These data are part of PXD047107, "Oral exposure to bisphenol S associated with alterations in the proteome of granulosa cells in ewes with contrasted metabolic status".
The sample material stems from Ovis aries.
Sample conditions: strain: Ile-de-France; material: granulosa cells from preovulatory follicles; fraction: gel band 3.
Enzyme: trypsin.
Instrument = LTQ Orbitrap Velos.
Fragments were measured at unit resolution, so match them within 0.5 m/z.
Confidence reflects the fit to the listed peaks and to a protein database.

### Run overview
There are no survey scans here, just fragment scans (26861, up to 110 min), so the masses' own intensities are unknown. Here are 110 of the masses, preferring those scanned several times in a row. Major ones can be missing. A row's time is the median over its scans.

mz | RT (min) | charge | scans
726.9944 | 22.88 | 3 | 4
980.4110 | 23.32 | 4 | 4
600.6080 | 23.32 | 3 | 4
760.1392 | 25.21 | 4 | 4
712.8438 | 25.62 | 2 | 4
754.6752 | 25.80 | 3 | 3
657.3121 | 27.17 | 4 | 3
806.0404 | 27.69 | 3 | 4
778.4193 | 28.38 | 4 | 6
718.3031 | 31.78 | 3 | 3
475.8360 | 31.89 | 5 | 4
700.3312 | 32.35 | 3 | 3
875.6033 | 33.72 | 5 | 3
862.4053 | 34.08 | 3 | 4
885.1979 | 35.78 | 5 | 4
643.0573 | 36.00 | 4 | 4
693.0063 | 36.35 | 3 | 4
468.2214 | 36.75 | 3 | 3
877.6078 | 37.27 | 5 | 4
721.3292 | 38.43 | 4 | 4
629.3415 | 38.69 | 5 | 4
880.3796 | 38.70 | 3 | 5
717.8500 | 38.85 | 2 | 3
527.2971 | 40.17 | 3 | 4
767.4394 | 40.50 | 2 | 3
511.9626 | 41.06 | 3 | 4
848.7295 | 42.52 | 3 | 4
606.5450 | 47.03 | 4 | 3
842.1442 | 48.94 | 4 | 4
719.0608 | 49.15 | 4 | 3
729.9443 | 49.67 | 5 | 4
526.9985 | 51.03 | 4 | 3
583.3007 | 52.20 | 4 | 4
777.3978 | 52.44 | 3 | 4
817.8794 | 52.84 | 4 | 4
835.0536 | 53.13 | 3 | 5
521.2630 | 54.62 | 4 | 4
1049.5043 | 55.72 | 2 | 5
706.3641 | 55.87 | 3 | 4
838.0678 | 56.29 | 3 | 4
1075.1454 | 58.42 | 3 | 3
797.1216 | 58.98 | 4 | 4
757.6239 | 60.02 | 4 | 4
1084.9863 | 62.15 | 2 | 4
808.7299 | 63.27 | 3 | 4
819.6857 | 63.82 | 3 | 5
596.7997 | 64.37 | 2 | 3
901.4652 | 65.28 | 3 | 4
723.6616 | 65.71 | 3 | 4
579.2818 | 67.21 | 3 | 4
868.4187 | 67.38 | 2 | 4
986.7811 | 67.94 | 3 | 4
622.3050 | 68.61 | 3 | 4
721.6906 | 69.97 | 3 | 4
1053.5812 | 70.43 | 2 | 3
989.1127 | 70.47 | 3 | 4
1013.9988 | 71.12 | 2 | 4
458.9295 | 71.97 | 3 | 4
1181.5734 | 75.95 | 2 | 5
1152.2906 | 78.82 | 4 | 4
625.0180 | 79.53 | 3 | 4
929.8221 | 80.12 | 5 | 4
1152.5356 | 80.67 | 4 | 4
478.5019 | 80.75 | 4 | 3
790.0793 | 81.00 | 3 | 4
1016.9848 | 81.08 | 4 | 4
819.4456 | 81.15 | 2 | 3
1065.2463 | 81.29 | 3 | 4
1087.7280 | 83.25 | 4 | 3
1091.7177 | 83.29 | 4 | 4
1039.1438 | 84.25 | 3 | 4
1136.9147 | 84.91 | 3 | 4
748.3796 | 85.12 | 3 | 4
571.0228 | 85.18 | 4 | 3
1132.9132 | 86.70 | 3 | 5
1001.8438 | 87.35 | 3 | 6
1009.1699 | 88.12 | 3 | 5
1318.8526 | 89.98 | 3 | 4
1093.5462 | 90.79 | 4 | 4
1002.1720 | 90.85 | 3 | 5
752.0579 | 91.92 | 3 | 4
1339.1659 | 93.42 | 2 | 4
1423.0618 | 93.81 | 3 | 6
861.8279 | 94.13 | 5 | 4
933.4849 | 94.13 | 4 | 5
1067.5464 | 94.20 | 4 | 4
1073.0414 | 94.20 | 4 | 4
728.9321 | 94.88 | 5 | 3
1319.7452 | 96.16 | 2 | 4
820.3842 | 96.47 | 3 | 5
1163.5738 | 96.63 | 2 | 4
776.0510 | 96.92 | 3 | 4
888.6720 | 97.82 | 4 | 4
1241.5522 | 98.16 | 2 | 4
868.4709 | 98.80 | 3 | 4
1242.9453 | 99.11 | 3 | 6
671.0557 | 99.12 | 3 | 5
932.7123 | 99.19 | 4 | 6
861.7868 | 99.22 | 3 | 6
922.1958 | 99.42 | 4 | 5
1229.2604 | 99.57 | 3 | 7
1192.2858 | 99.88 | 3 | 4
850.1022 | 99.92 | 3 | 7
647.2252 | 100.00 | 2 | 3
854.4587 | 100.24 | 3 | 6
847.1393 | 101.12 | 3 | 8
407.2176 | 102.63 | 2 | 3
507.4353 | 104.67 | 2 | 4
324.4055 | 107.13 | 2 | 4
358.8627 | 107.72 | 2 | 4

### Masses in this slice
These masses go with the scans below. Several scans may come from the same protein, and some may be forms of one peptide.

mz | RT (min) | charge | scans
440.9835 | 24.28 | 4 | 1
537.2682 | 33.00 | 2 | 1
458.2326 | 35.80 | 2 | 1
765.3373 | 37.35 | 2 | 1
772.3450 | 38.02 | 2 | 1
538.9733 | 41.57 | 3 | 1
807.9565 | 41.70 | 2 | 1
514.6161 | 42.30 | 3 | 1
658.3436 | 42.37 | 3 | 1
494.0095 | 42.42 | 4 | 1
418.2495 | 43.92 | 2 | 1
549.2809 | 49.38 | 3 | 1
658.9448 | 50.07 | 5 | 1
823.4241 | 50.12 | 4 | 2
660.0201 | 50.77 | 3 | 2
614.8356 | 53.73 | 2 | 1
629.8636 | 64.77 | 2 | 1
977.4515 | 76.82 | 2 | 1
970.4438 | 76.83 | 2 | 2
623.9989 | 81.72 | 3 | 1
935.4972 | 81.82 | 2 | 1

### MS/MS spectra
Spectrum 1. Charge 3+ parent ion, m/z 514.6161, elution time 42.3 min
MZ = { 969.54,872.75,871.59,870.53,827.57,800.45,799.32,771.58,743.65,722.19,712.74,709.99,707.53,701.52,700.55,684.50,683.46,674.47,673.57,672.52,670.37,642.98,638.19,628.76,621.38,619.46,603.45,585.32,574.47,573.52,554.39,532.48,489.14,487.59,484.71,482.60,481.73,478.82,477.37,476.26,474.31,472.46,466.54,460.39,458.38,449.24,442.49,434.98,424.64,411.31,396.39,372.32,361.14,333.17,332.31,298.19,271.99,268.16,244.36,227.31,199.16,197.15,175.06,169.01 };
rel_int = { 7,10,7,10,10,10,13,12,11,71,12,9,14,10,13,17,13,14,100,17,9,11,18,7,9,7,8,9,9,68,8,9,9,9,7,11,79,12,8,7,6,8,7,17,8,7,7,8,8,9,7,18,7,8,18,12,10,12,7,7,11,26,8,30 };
Peak assignments:
332.31  y3
460.39  y4
672.52  y6
743.65  y7
372.32  y7 2+
872.75  y8
638.19  y11 2+
673.57  y12 2+
722.19  y13 2+
481.73  y13 3+
197.15  b2
268.16  b3
670.37  b6
799.32  b7
870.53  b8
969.54  b9
442.49  y4-H2O
573.52  y5 or y10 2+
871.59  b8 iso1
Interpretation: VPAELC[Carbamidomethyl]EAVLKGQK [0.99]
From: Sushi domain-containing protein (JEQ12_003532, A0A836CWY9)

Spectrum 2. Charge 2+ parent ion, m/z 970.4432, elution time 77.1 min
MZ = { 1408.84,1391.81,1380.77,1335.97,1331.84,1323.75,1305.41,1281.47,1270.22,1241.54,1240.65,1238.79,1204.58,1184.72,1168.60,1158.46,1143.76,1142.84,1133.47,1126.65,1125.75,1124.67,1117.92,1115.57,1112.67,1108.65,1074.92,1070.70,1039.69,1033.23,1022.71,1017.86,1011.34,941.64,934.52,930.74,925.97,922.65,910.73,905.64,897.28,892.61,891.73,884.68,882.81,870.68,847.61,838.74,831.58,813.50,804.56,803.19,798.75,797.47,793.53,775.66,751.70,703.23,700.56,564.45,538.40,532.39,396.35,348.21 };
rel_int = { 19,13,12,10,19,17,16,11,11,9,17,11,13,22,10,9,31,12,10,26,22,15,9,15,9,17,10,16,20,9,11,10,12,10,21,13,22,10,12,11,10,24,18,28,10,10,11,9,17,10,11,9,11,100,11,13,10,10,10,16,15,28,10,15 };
Peak assignments:
532.39  y4
700.56  y6
797.47  y7
884.68  y8
1070.70  y9
1184.72  y10
1331.84  y11
1143.76  b9
1240.65  b10
1408.84  b12
1039.69  b8-NH3
1125.75  b9-H2O
1126.65  b9-NH3
1391.81  b12-NH3
870.68  b7 or y14 2+
1241.54  b10 iso1
Interpretation: ISC[Carbamidomethyl]TFFNWSPPAPQC[Carbamidomethyl]K [0.90]
From: Sushi domain-containing protein (JEQ12_003532, A0A836CWY9)

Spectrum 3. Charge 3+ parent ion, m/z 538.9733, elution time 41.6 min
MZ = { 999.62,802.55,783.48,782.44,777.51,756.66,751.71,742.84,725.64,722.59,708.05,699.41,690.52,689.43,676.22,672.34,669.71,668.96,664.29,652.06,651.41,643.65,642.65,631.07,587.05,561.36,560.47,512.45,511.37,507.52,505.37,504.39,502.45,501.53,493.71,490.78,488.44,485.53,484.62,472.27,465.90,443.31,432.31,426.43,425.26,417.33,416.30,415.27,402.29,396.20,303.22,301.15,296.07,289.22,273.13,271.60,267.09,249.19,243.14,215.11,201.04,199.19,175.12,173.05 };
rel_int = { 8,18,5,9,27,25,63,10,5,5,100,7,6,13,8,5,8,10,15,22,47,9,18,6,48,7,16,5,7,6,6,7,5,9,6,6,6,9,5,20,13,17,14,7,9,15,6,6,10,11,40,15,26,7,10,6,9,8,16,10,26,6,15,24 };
Peak assignments:
175.12  y1
303.22  y2
432.31  y3
560.47  y4
689.43  y5
802.55  y6
465.90  y7 2+
587.05  y9 2+
651.41  y10 2+
708.05  y11 2+
751.71  y12 2+
501.53  y12 3+
201.04  b2
443.31  b4
672.34  y5-NH3
425.26  b4-H2O
561.36  y4 iso1
690.52  y5 iso1
Interpretation: LSLEIEKLEQEKR [0.99]
From: Sushi domain-containing protein (JEQ12_003532, A0A836CWY9)

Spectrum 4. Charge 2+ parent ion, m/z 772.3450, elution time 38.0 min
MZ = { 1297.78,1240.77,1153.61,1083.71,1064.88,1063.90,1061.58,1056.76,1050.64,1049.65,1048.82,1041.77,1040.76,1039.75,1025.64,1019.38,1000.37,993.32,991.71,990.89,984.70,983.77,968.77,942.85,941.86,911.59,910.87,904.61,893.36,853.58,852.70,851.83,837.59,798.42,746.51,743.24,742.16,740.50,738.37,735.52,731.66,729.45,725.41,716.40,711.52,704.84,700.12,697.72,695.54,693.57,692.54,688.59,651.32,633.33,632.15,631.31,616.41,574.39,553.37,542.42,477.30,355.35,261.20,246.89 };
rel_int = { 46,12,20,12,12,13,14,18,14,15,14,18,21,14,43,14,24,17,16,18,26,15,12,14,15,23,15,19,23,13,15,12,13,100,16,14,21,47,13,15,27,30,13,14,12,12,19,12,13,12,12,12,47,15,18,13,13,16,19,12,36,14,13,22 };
Peak assignments:
261.20  y2
477.30  y4
651.32  y5
798.42  y6
911.59  y7
1025.64  y8
1153.61  y9
1240.77  y10
1297.78  y11
746.51  b7
893.36  b8
729.45  b7-NH3
1049.65  b9-H2O
Interpretation: M[Oxidation]VGSQNIFC[Propionamide]SENK [0.75]
From: Sushi domain-containing protein (JEQ12_003532, A0A836CWY9), if the peptide is right

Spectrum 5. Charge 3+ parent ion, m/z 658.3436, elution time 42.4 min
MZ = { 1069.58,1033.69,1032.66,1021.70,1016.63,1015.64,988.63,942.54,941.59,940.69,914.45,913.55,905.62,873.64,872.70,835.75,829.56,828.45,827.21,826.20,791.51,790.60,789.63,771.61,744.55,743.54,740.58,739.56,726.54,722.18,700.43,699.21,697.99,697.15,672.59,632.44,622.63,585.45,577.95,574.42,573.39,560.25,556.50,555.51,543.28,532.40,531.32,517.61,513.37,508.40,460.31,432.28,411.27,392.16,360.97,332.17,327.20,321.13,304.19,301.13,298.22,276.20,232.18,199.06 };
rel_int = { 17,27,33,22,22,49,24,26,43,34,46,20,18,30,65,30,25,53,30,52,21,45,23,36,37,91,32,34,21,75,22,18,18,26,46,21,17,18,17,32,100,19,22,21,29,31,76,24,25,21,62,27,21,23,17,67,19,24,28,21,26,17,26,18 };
Relative to scan 1, this peptide measures about 431.18 Da heavier. Recurring here: that scan's y3, y4, y6, y7, y8 and y13 2+.
Peak assignments:
332.17  y3
460.31  y4
573.39  y5
672.59  y6
743.54  y7
872.70  y8
1032.66  y9
722.18  y13 2+
771.61  y14 2+
835.75  y15 2+
304.19  b2
432.28  b3
531.32  b4
828.45  b7
941.59  b8
914.45  b16 2+
726.54  y7-NH3
513.37  b4-H2O
276.20  a2
532.40  b4 iso1
574.42  y5 iso1
744.55  y7 iso1
829.56  b7 iso1
873.64  y8 iso1
942.54  b8 iso1
1033.69  y9 iso1
Interpretation: C[Carbamidomethyl]E[Methyl]KVPAELC[Carbamidomethyl]EAVLKGQK [0.85]; or C[Carbamidomethyl]EK[Methyl]VPAELC[Carbamidomethyl]EAVLKGQK [0.05]
These differ only in where the modification sits.
From: Sushi domain-containing protein (JEQ12_003532, A0A836CWY9)

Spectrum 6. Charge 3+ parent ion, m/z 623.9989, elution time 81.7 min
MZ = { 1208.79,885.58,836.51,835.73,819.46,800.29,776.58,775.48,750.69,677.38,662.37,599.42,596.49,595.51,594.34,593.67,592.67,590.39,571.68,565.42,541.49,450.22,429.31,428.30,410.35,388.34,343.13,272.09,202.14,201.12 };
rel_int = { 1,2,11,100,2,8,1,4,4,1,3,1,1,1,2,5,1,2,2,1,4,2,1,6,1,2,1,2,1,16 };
Peak assignments:
388.34  y3
750.69  y12 2+
800.29  y13 2+
835.73  y14 2+
590.39  y15 3+
201.12  b2
272.09  b3
593.67  b11-H2O 2+
Interpretation: TVAVDFTLEDIYDKIK [0.90]
From: Hydroxysteroid 17-beta dehydrogenase 12 (HSD17B12, A0AC11DS76)

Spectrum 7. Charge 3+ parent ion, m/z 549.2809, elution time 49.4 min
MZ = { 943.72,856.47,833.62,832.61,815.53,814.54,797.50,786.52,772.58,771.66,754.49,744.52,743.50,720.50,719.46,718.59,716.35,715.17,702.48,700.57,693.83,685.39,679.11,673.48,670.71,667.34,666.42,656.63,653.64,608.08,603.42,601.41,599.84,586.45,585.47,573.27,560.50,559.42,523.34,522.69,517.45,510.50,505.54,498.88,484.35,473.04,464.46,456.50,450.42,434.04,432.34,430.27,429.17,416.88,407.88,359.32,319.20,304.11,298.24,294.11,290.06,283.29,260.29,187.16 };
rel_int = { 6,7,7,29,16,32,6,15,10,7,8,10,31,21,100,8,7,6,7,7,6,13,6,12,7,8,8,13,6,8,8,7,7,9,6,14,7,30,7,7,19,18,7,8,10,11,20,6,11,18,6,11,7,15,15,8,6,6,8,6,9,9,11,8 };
Peak assignments:
260.29  y2
359.32  y3
430.27  y4
559.42  y5
719.46  y6
832.61  y7
416.88  y7 2+
679.11  y12 2+
743.50  y13 2+
290.06  b2
685.39  b6
814.54  b7
464.46  b8 2+
693.83  b12 2+
702.48  y6-NH3
407.88  b7 2+ or y7-H2O 2+
560.50  y5 iso1
720.50  y6 iso1
815.53  b7 iso1
833.62  y7 iso1
Interpretation: C[Carbamidomethyl]EKVPAELC[Carbamidomethyl]EAVLK [0.99]
From: Sushi domain-containing protein (JEQ12_003532, A0A836CWY9)

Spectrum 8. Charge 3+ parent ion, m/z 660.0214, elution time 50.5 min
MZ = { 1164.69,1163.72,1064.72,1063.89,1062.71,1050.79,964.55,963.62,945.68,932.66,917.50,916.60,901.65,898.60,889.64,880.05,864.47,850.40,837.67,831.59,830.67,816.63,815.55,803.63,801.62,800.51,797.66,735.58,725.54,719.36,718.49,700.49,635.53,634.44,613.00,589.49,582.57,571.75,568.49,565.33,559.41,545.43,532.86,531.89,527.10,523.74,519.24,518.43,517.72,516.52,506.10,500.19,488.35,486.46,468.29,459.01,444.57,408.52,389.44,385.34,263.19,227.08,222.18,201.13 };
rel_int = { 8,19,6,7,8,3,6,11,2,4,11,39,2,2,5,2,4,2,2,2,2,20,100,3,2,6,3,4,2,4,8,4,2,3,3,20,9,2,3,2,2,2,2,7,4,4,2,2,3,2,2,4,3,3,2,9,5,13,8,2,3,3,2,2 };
Peak assignments:
389.44  y3
488.35  y4
589.49  y5
718.49  y6
815.55  y7
408.52  y7 2+
916.60  y8
459.01  y8 2+
889.64  y15 2+
800.51  b7
963.62  b8
1062.71  b9
531.89  b9 2+
1163.72  b10
582.57  b10 2+
700.49  y6-H2O
797.66  y7-H2O
719.36  y6 iso1
801.62  b7 iso1
816.63  y7 iso1
917.50  y8 iso1
964.55  b8 iso1
1164.69  b10 iso1
Interpretation: LSVEKDQYVTPETVTIR [0.99]
From: a variant or close relative of Sushi domain-containing protein (JEQ12_003532, A0A836CWY9)

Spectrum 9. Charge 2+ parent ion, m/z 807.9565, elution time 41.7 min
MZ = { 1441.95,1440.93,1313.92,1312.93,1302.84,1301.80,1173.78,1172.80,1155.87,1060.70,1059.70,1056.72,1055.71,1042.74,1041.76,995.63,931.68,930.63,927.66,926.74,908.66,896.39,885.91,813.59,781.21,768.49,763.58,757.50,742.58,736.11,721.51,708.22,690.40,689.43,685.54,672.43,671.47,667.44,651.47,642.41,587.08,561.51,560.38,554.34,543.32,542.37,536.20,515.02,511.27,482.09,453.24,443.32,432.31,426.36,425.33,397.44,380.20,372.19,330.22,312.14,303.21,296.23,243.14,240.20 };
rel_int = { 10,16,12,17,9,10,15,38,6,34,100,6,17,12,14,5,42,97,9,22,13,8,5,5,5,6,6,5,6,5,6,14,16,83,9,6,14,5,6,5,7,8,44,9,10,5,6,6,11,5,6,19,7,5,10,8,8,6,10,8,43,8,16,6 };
The same neutral mass as scan 3, in a different charge state and at about the same time. The peaks in common include scan 3's b4, y2, y3, y4, y5, y9 2+, y10 2+ and y11 2+.
Peak assignments:
303.21  y2
432.31  y3
560.38  y4
689.43  y5
930.63  y7
1059.70  y8
1172.80  y9
587.08  y9 2+
1301.80  y10
651.47  y10 2+
708.22  y11 2+
443.32  b4
685.54  b6
813.59  b7
926.74  b8
1055.71  b9
1312.93  b11
1440.93  b12
542.37  y4-H2O
543.32  y4-NH3
671.47  y5-H2O
1041.76  y8-H2O
742.58  y12-H2O 2+
296.23  b3-H2O
425.33  b4-H2O
667.44  b6-H2O
908.66  b8-H2O
561.51  y4 iso1
690.40  y5 iso1
927.66  b8 iso1
931.68  y7 iso1
1042.74  y8-H2O iso1
1056.72  b9 iso1
1060.70  y8 iso1
1173.78  y9 iso1
1302.84  y10 iso1
1313.92  b11 iso1
1441.95  b12 iso1
Interpretation: LSLEIEKLEQEKR [0.99]
From: Sushi domain-containing protein (JEQ12_003532, A0A836CWY9)

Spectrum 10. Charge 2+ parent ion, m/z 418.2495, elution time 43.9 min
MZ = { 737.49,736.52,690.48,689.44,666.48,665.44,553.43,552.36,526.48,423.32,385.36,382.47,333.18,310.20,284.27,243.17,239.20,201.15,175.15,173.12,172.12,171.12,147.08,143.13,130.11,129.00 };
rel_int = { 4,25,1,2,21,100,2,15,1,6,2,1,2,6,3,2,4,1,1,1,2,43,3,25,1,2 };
Peak assignments:
147.08  y1
310.20  y2
423.32  y3
552.36  y4
665.44  y5
736.52  y6
171.12  b2
284.27  b3
689.44  b6
129.00  y1-H2O
143.13  a2
553.43  y4 iso1
666.48  y5 iso1
690.48  b6 iso1
737.49  y6 iso1
Interpretation: VALELYK [0.99]
From: Sushi domain-containing protein (JEQ12_003532, A0A836CWY9)

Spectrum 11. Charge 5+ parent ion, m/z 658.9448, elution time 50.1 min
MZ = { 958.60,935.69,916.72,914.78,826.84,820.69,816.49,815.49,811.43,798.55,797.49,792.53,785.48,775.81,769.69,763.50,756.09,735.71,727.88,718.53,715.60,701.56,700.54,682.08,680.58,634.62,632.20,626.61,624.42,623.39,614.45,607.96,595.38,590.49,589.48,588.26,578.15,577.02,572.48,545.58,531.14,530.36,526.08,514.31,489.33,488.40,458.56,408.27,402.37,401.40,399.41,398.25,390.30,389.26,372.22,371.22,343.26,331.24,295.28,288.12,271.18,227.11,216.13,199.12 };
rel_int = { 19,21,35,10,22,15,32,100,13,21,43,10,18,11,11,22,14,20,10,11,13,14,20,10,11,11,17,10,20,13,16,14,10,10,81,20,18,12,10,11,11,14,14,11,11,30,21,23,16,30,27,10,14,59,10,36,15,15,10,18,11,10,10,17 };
Peak assignments:
288.12  y2
389.26  y3
488.40  y4
589.48  y5
718.53  y6
815.49  y7
916.72  y8
331.24  b3
935.69  b17 2+
390.30  y3 iso1
489.33  y4 iso1
590.49  y5 iso1
816.49  y7 iso1
Interpretation: AVC[Carbamidomethyl]QKPEISN[Deamidated]GKLSVEKDQYVTPETVTIR [0.40]; or AVC[Carbamidomethyl]Q[Deamidated]KPEISNGKLSVEKDQYVTPETVTIR [0.15]
These differ only in where the modification sits.
From: a variant or close relative of Sushi domain-containing protein (JEQ12_003532, A0A836CWY9), if the peptide is right

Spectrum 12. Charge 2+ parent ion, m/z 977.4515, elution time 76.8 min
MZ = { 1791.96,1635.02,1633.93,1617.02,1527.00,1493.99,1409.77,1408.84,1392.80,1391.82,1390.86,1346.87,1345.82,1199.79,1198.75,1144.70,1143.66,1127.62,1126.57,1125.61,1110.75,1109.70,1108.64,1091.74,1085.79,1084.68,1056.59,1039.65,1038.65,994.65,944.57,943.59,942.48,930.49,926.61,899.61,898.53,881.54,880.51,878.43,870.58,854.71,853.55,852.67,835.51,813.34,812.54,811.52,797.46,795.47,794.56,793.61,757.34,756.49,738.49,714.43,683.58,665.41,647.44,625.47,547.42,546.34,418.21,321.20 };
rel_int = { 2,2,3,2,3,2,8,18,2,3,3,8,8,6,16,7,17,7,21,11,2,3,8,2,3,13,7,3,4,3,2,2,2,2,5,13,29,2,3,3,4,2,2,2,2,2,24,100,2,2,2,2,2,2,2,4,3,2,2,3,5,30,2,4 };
Compared with scan 2, the neutral mass is about 14.02 Da heavier. The peaks in common include scan 2's b9 and b12. Moved by the same mass: scan 2's y4 to 546.34, y6 to 714.43, y7 to 811.52, y8 to 898.53, y9 to 1084.68.
Peak assignments:
321.20  y2
546.34  y4
714.43  y6
811.52  y7
898.53  y8
1084.68  y9
1198.75  y10
1345.82  y11
756.49  b6
870.58  b7
1056.59  b8
1143.66  b9
1408.84  b12
1633.93  b14
793.61  y7-H2O
794.56  y7-NH3
880.51  y8-H2O
738.49  b6-H2O
852.67  b7-H2O
853.55  b7-NH3
1038.65  b8-H2O
1125.61  b9-H2O
1126.57  b9-NH3
1390.86  b12-H2O
1391.82  b12-NH3
547.42  y4 iso1
812.54  y7 iso1
899.61  y8 iso1
1085.79  y9 iso1
1127.62  b9-NH3 iso1
1144.70  b9 iso1
1199.79  y10 iso1
1346.87  y11 iso1
1392.80  b12-NH3 iso1
1409.77  b12 iso1
1635.02  b14 iso1
Interpretation: ISC[Carbamidomethyl]TFFNWSPPAPQC[Propionamide]K [0.75]
From: Sushi domain-containing protein (JEQ12_003532, A0A836CWY9), if the peptide is right

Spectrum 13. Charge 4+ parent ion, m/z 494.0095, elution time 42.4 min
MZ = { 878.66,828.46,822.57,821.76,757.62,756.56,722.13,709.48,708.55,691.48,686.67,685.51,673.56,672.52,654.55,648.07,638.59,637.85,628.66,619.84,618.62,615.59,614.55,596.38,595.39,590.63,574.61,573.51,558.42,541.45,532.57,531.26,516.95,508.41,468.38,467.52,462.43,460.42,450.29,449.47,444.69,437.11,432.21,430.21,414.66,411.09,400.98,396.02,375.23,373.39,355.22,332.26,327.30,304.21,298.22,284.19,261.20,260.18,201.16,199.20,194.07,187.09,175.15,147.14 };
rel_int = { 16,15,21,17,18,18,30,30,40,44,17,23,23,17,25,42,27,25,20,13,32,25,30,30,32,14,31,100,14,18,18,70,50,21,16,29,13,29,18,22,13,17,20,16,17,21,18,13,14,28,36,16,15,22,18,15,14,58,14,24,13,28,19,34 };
Same neutral mass as scan 5, at another charge and at about the same time. A modification may sit on another residue here, which would move the fragments between the two sites. The peaks in common include scan 5's b2, b3, b4, b7, y3, y4, y6 and y13 2+.
Peak assignments:
147.14  y1
332.26  y3
460.42  y4
672.52  y6
437.11  y8 2+
516.95  y9 2+
637.85  y11 2+
673.56  y12 2+
722.13  y13 2+
304.21  b2
432.21  b3
531.26  b4
828.46  b7
821.76  b14 2+
573.51  y5 or y10 2+
Interpretation: C[Propionamide]EKVPAELC[Carbamidomethyl]EAVLKGQK [0.70]
From: Sushi domain-containing protein (JEQ12_003532, A0A836CWY9), if the peptide is right

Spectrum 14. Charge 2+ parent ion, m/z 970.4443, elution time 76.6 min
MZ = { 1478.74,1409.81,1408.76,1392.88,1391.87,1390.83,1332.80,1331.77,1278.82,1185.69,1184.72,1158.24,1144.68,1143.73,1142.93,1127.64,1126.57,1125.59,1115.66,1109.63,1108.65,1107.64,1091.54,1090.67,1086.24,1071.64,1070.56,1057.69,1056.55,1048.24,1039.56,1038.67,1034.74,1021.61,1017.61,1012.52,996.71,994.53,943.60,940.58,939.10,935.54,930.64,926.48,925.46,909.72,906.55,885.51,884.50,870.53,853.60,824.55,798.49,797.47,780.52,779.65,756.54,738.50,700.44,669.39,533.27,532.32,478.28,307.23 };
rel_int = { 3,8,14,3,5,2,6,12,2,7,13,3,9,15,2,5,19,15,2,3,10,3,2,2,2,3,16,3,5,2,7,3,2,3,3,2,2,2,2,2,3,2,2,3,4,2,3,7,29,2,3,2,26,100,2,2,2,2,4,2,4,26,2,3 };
The same precursor as scan 2. The peaks in common include scan 2's b12, y4, y6, y7, y8, y9, y10 and y11.
Peak assignments:
307.23  y2
532.32  y4
700.44  y6
797.47  y7
884.50  y8
1070.56  y9
1184.72  y10
1331.77  y11
1478.74  y12
1056.55  b8
1143.73  b9
1408.76  b12
738.50  b6-H2O
1038.67  b8-H2O
1039.56  b8-NH3
1125.59  b9-H2O
1126.57  b9-NH3
1390.83  b12-H2O
1115.66  a9
533.27  y4 iso1
798.49  y7 iso1
885.51  y8 iso1
1057.69  b8 iso1
1071.64  y9 iso1
1127.64  b9-NH3 iso1
1144.68  b9 iso1
1185.69  y10 iso1
1332.80  y11 iso1
1409.81  b12 iso1
Interpretation: ISC[Carbamidomethyl]TFFNWSPPAPQC[Carbamidomethyl]K [0.99]
From: Sushi domain-containing protein (JEQ12_003532, A0A836CWY9)

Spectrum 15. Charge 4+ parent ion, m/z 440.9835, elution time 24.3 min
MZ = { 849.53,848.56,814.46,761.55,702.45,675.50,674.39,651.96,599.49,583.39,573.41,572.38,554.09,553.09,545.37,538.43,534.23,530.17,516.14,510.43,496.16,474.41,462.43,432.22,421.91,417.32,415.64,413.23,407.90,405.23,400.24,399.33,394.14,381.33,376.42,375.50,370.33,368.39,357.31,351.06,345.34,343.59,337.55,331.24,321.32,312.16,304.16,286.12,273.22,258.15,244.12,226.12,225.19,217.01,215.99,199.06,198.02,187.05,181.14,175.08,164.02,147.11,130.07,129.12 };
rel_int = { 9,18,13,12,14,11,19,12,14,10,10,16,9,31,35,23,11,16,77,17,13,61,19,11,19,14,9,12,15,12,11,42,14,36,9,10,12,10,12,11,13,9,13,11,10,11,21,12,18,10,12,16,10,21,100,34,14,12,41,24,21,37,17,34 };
Peak assignments:
147.11  y1
432.22  y3
545.37  y4
273.22  y4 2+
674.39  y5
761.55  y6
381.33  y6 2+
474.41  y8 2+
538.43  y9 2+
651.96  y11 2+
516.14  y13 3+
215.99  b2
331.24  b3
572.38  b5
814.46  b7
407.90  b7 2+
129.12  y1-H2O
258.15  y2-H2O
199.06  b2-NH3
675.50  y5 iso1
Interpretation: SQDKLNQVSSEIREK [0.99]
From: Hydroxysteroid 17-beta dehydrogenase 12 (HSD17B12, A0AC11DS76)

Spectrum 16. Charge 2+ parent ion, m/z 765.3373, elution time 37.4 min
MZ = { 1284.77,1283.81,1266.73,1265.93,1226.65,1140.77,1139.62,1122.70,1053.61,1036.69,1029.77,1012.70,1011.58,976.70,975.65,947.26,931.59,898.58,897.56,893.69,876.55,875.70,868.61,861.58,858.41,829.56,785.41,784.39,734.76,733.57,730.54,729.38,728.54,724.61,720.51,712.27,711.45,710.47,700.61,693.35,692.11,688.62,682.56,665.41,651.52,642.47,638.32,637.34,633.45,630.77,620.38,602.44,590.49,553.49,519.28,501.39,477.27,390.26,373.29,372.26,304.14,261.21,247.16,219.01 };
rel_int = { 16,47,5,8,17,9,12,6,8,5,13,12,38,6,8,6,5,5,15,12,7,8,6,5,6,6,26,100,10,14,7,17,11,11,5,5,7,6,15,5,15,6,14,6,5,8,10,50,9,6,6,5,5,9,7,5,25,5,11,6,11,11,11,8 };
Peak assignments:
261.21  y2
390.26  y3
477.27  y4
637.34  y5
784.39  y6
897.56  y7
1011.58  y8
1139.62  y9
1226.65  y10
1283.81  y11
642.47  y11 2+
692.11  y12 2+
247.16  b2
304.14  b3
519.28  b5
1053.61  b9
372.26  y3-H2O
620.38  y5-NH3
501.39  b5-H2O
729.38  b7-NH3
373.29  b4-H2O or y3-NH3
633.45  b6 or y11-H2O 2+
638.32  y5 iso1
730.54  b7-NH3 iso1
785.41  y6 iso1
898.58  y7 iso1
1012.70  y8 iso1
1140.77  y9 iso1
1284.77  y11 iso1
Interpretation: M[Oxidation]VGSQNIFC[Carbamidomethyl]SENK [0.99]
From: Sushi domain-containing protein (JEQ12_003532, A0A836CWY9)

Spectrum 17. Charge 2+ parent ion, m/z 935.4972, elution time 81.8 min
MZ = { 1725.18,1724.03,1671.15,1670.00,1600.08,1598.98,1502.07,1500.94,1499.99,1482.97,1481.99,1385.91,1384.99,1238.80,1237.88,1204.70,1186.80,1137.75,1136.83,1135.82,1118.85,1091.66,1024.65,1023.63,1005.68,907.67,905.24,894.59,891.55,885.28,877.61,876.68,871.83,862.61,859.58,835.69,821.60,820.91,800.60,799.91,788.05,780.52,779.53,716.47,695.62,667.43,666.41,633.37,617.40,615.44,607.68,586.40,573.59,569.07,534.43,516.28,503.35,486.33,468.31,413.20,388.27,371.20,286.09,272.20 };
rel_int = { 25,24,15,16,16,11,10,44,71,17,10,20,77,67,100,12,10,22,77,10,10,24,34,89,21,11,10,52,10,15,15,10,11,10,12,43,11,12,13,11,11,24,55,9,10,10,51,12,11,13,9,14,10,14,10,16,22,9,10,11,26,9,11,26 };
Same neutral mass as scan 6, in a different charge state and at about the same time. Shared peaks include that scan's b3, y3 and y14 2+.
Peak assignments:
388.27  y3
503.35  y4
666.41  y5
779.53  y6
894.59  y7
1023.63  y8
1136.83  y9
569.07  y9 2+
1237.88  y10
1384.99  y11
1499.99  y12
1598.98  y13
1670.00  y14
835.69  y14 2+
885.28  y15 2+
272.20  b3
371.20  b4
486.33  b5
633.37  b6
1091.66  b10
1204.70  b11
1724.03  b15
862.61  b15 2+
877.61  y7-NH3
1005.68  y8-H2O
468.31  b5-H2O
615.44  b6-H2O
716.47  b7-H2O
1186.80  b11-H2O
1482.97  b13 or y12-NH3
667.43  y5 iso1
780.52  y6 iso1
1024.65  y8 iso1
1137.75  y9 iso1
1238.80  y10 iso1
1385.91  y11 iso1
1500.94  y12 iso1
1671.15  y14 iso1
1725.18  b15 iso1
Interpretation: TVAVDFTLEDIYDKIK [0.99]
From: Hydroxysteroid 17-beta dehydrogenase 12 (HSD17B12, A0AC11DS76)

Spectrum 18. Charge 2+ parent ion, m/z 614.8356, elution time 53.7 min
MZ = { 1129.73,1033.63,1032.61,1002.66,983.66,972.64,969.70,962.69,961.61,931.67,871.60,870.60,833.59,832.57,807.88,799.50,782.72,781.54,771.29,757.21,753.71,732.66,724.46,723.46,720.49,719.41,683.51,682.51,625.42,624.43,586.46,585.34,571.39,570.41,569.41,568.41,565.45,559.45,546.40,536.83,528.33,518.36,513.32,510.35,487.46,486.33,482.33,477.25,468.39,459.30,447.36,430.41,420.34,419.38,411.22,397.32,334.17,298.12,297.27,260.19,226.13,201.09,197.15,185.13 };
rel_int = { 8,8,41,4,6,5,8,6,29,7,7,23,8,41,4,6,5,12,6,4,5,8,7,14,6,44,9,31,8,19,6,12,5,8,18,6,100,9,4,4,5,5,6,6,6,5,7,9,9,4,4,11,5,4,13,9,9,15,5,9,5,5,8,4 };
Compared with scan 1, the neutral mass is about 313.17 Da lighter. Shared peaks include that scan's b2, b7, b8 and b9. Moved by the same mass, divided by the ion's charge: scan 1's y7 to 430.41 (y4 here), y8 to 559.45 (y5 here), y13 2+ to 565.45 (y10 2+ here).
Peak assignments:
260.19  y2
430.41  y4
559.45  y5
719.41  y6
832.57  y7
961.61  y8
1032.61  y9
1129.73  y10
565.45  y10 2+
197.15  b2
397.32  b4
510.35  b5
799.50  b7
870.60  b8
969.70  b9
781.54  b7-H2O
720.49  y6 iso1
782.72  b7-H2O iso1
833.59  y7 iso1
871.60  b8 iso1
962.69  y8 iso1
1033.63  y9 iso1
Interpretation: VPAELC[Carbamidomethyl]EAVLK [0.99]
From: Sushi domain-containing protein (JEQ12_003532, A0A836CWY9)

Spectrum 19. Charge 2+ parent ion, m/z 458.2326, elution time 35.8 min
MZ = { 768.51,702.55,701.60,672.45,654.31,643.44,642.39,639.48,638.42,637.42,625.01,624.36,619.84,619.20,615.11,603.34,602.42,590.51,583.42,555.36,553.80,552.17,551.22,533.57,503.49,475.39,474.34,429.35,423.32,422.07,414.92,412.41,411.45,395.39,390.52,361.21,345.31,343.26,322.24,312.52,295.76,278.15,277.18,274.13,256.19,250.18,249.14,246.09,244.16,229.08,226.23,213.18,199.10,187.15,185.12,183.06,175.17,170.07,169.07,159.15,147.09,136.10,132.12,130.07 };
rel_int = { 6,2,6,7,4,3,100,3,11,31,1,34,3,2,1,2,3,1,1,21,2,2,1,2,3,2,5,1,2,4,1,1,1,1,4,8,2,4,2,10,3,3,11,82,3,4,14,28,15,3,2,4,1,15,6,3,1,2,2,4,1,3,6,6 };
Peak assignments:
244.16  y2
555.36  y5
642.39  y6
274.13  b2
361.21  b3
672.45  b6
130.07  y1-NH3
226.23  y2-H2O
624.36  y6-H2O
256.19  b2-H2O
654.31  b6-H2O
246.09  a2
159.15  immonium W
643.44  y6 iso1
Interpretation: SWSPDVPK [0.90]
From: Sushi domain-containing protein (JEQ12_003532, A0A836CWY9)

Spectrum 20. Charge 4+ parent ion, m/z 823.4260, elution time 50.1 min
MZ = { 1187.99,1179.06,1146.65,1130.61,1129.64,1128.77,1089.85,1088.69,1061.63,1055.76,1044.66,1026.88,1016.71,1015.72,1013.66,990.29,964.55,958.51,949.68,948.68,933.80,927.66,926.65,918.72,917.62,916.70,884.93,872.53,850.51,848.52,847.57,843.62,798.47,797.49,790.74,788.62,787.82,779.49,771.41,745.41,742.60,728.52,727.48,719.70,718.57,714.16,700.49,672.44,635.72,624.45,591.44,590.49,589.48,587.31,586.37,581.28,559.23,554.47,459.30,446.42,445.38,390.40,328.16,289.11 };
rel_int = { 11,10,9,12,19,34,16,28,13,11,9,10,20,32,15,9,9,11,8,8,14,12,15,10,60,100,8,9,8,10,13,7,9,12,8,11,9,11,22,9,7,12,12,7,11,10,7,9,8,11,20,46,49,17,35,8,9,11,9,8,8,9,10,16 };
Relative to scan 8, this peptide measures about 1312.63 Da heavier. The peaks in common include scan 8's y5, y6 and y8.
Peak assignments:
589.48  y5
718.57  y6
916.70  y8
1015.72  y9
459.30  b4
926.65  b8
1013.66  b9
1128.77  b10
714.16  b13 2+
700.49  y6-H2O
917.62  y8 iso1
1016.71  y9 iso1
1129.64  b10 iso1
Interpretation: AVC[Carbamidomethyl]QKPEISN[Deamidated]GKLSVEKDQYVTPETVTIR [0.80]; or AVC[Carbamidomethyl]QKPEISNGKLSVEKDQ[Deamidated]YVTPETVTIR [0.10]
These differ only in where the modification sits.
From: a variant or close relative of Sushi domain-containing protein (JEQ12_003532, A0A836CWY9)

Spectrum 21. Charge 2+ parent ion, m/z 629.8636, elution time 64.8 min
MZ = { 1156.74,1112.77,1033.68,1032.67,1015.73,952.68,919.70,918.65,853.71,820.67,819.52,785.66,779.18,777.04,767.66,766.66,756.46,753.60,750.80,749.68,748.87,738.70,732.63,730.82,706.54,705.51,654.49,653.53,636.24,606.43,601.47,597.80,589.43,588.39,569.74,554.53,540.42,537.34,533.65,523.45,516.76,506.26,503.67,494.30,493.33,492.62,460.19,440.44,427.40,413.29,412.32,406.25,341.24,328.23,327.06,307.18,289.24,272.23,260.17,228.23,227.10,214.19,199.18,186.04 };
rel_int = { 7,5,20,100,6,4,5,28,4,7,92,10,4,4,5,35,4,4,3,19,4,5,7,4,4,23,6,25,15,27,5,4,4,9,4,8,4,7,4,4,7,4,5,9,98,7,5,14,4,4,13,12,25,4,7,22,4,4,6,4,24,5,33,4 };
Peak assignments:
307.18  y2
406.25  y3
493.33  y4
606.43  y5
705.51  y6
819.52  y7
918.65  y8
1032.67  y9
227.10  b2
341.24  b3
440.44  b4
554.53  b5
653.53  b6
766.66  b7
853.71  b8
952.68  b9
1112.77  b10
289.24  y2-H2O
588.39  y5-H2O
537.34  b5-NH3
749.68  b7-NH3
199.18  a2
412.32  a4
494.30  y4 iso1
654.49  b6 iso1
706.54  y6 iso1
750.80  b7-NH3 iso1
767.66  b7 iso1
820.67  y7 iso1
919.70  y8 iso1
1033.68  y9 iso1
Interpretation: LINVNVLSVC[Carbamidomethyl]K [0.99]
From: Hydroxysteroid 17-beta dehydrogenase 12 (HSD17B12, A0AC11DS76)

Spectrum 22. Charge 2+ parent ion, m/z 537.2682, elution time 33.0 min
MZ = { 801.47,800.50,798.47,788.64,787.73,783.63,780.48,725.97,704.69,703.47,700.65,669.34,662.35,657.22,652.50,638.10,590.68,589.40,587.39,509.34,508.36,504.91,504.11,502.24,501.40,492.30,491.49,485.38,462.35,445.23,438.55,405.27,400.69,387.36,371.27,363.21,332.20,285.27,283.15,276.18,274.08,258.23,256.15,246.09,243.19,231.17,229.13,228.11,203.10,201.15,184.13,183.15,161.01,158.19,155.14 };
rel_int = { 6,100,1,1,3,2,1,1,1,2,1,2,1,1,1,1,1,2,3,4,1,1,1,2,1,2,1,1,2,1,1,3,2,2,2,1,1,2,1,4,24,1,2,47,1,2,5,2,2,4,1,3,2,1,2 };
Peak assignments:
276.18  y2
405.27  y3
589.40  y5
800.50  y7
274.08  b2
256.15  b2-H2O
246.09  a2
801.47  y7 iso1
Interpretation: C[Carbamidomethyl]LPNALEEK [0.98]
From: Sushi domain-containing protein (JEQ12_003532, A0A836CWY9)

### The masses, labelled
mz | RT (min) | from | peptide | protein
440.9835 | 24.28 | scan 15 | SQDKLNQVSSEIREK | HSD17B12
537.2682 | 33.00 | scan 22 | C[Carbamidomethyl]LPNALEEK | Sushi domain-containing protein (A0A836CWY9)
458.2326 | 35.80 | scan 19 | SWSPDVPK | Sushi domain-containing protein (A0A836CWY9)
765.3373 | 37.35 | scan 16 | M[Oxidation]VGSQNIFC[Carbamidomethyl]SENK | Sushi domain-containing protein (A0A836CWY9)
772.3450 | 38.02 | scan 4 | M[Oxidation]VGSQNIFC[Propionamide]SENK (uncertain) | Sushi domain-containing protein (A0A836CWY9), if the peptide is right
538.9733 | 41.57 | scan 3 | LSLEIEKLEQEKR | Sushi domain-containing protein (A0A836CWY9)
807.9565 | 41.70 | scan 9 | LSLEIEKLEQEKR | Sushi domain-containing protein (A0A836CWY9)
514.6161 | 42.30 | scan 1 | VPAELC[Carbamidomethyl]EAVLKGQK | Sushi domain-containing protein (A0A836CWY9)
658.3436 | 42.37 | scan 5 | C[Carbamidomethyl]E[Methyl]KVPAELC[Carbamidomethyl]EAVLKGQK (site uncertain) | Sushi domain-containing protein (A0A836CWY9)
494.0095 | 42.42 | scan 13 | C[Propionamide]EKVPAELC[Carbamidomethyl]EAVLKGQK (uncertain) | Sushi domain-containing protein (A0A836CWY9), if the peptide is right
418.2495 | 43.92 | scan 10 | VALELYK | Sushi domain-containing protein (A0A836CWY9)
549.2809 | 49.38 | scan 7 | C[Carbamidomethyl]EKVPAELC[Carbamidomethyl]EAVLK | Sushi domain-containing protein (A0A836CWY9)
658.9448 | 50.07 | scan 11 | AVC[Carbamidomethyl]QKPEISN[Deamidated]GKLSVEKDQYVTPETVTIR (only a guess) | a variant or close relative of Sushi domain-containing protein (A0A836CWY9), if the peptide is right
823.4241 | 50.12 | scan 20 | AVC[Carbamidomethyl]QKPEISN[Deamidated]GKLSVEKDQYVTPETVTIR (site uncertain) | a variant or close relative of Sushi domain-containing protein (A0A836CWY9)
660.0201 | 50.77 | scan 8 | LSVEKDQYVTPETVTIR | a variant or close relative of Sushi domain-containing protein (A0A836CWY9)
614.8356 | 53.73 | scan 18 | VPAELC[Carbamidomethyl]EAVLK | Sushi domain-containing protein (A0A836CWY9)
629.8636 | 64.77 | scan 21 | LINVNVLSVC[Carbamidomethyl]K | HSD17B12
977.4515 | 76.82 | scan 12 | ISC[Carbamidomethyl]TFFNWSPPAPQC[Propionamide]K (uncertain) | Sushi domain-containing protein (A0A836CWY9), if the peptide is right
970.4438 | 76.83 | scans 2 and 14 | ISC[Carbamidomethyl]TFFNWSPPAPQC[Carbamidomethyl]K | Sushi domain-containing protein (A0A836CWY9)
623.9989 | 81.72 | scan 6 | TVAVDFTLEDIYDKIK | HSD17B12
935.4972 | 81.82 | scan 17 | TVAVDFTLEDIYDKIK | HSD17B12

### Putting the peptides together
- Scans 1, 2, 3, 5, 7, 8, 9, 10, 14, 16, 18, 19, 20 and 22: 12 peptides of Sushi domain-containing protein (JEQ12_003532, A0A836CWY9) or of its close relatives. Scans 4, 11, 12 and 13 may belong here too.
- Scans 6, 15, 17 and 21: 3 peptides of Hydroxysteroid 17-beta dehydrogenase 12 (HSD17B12, A0AC11DS76). These scans cover residues 83-97, 104-119 and 157-167 of its 312 residues.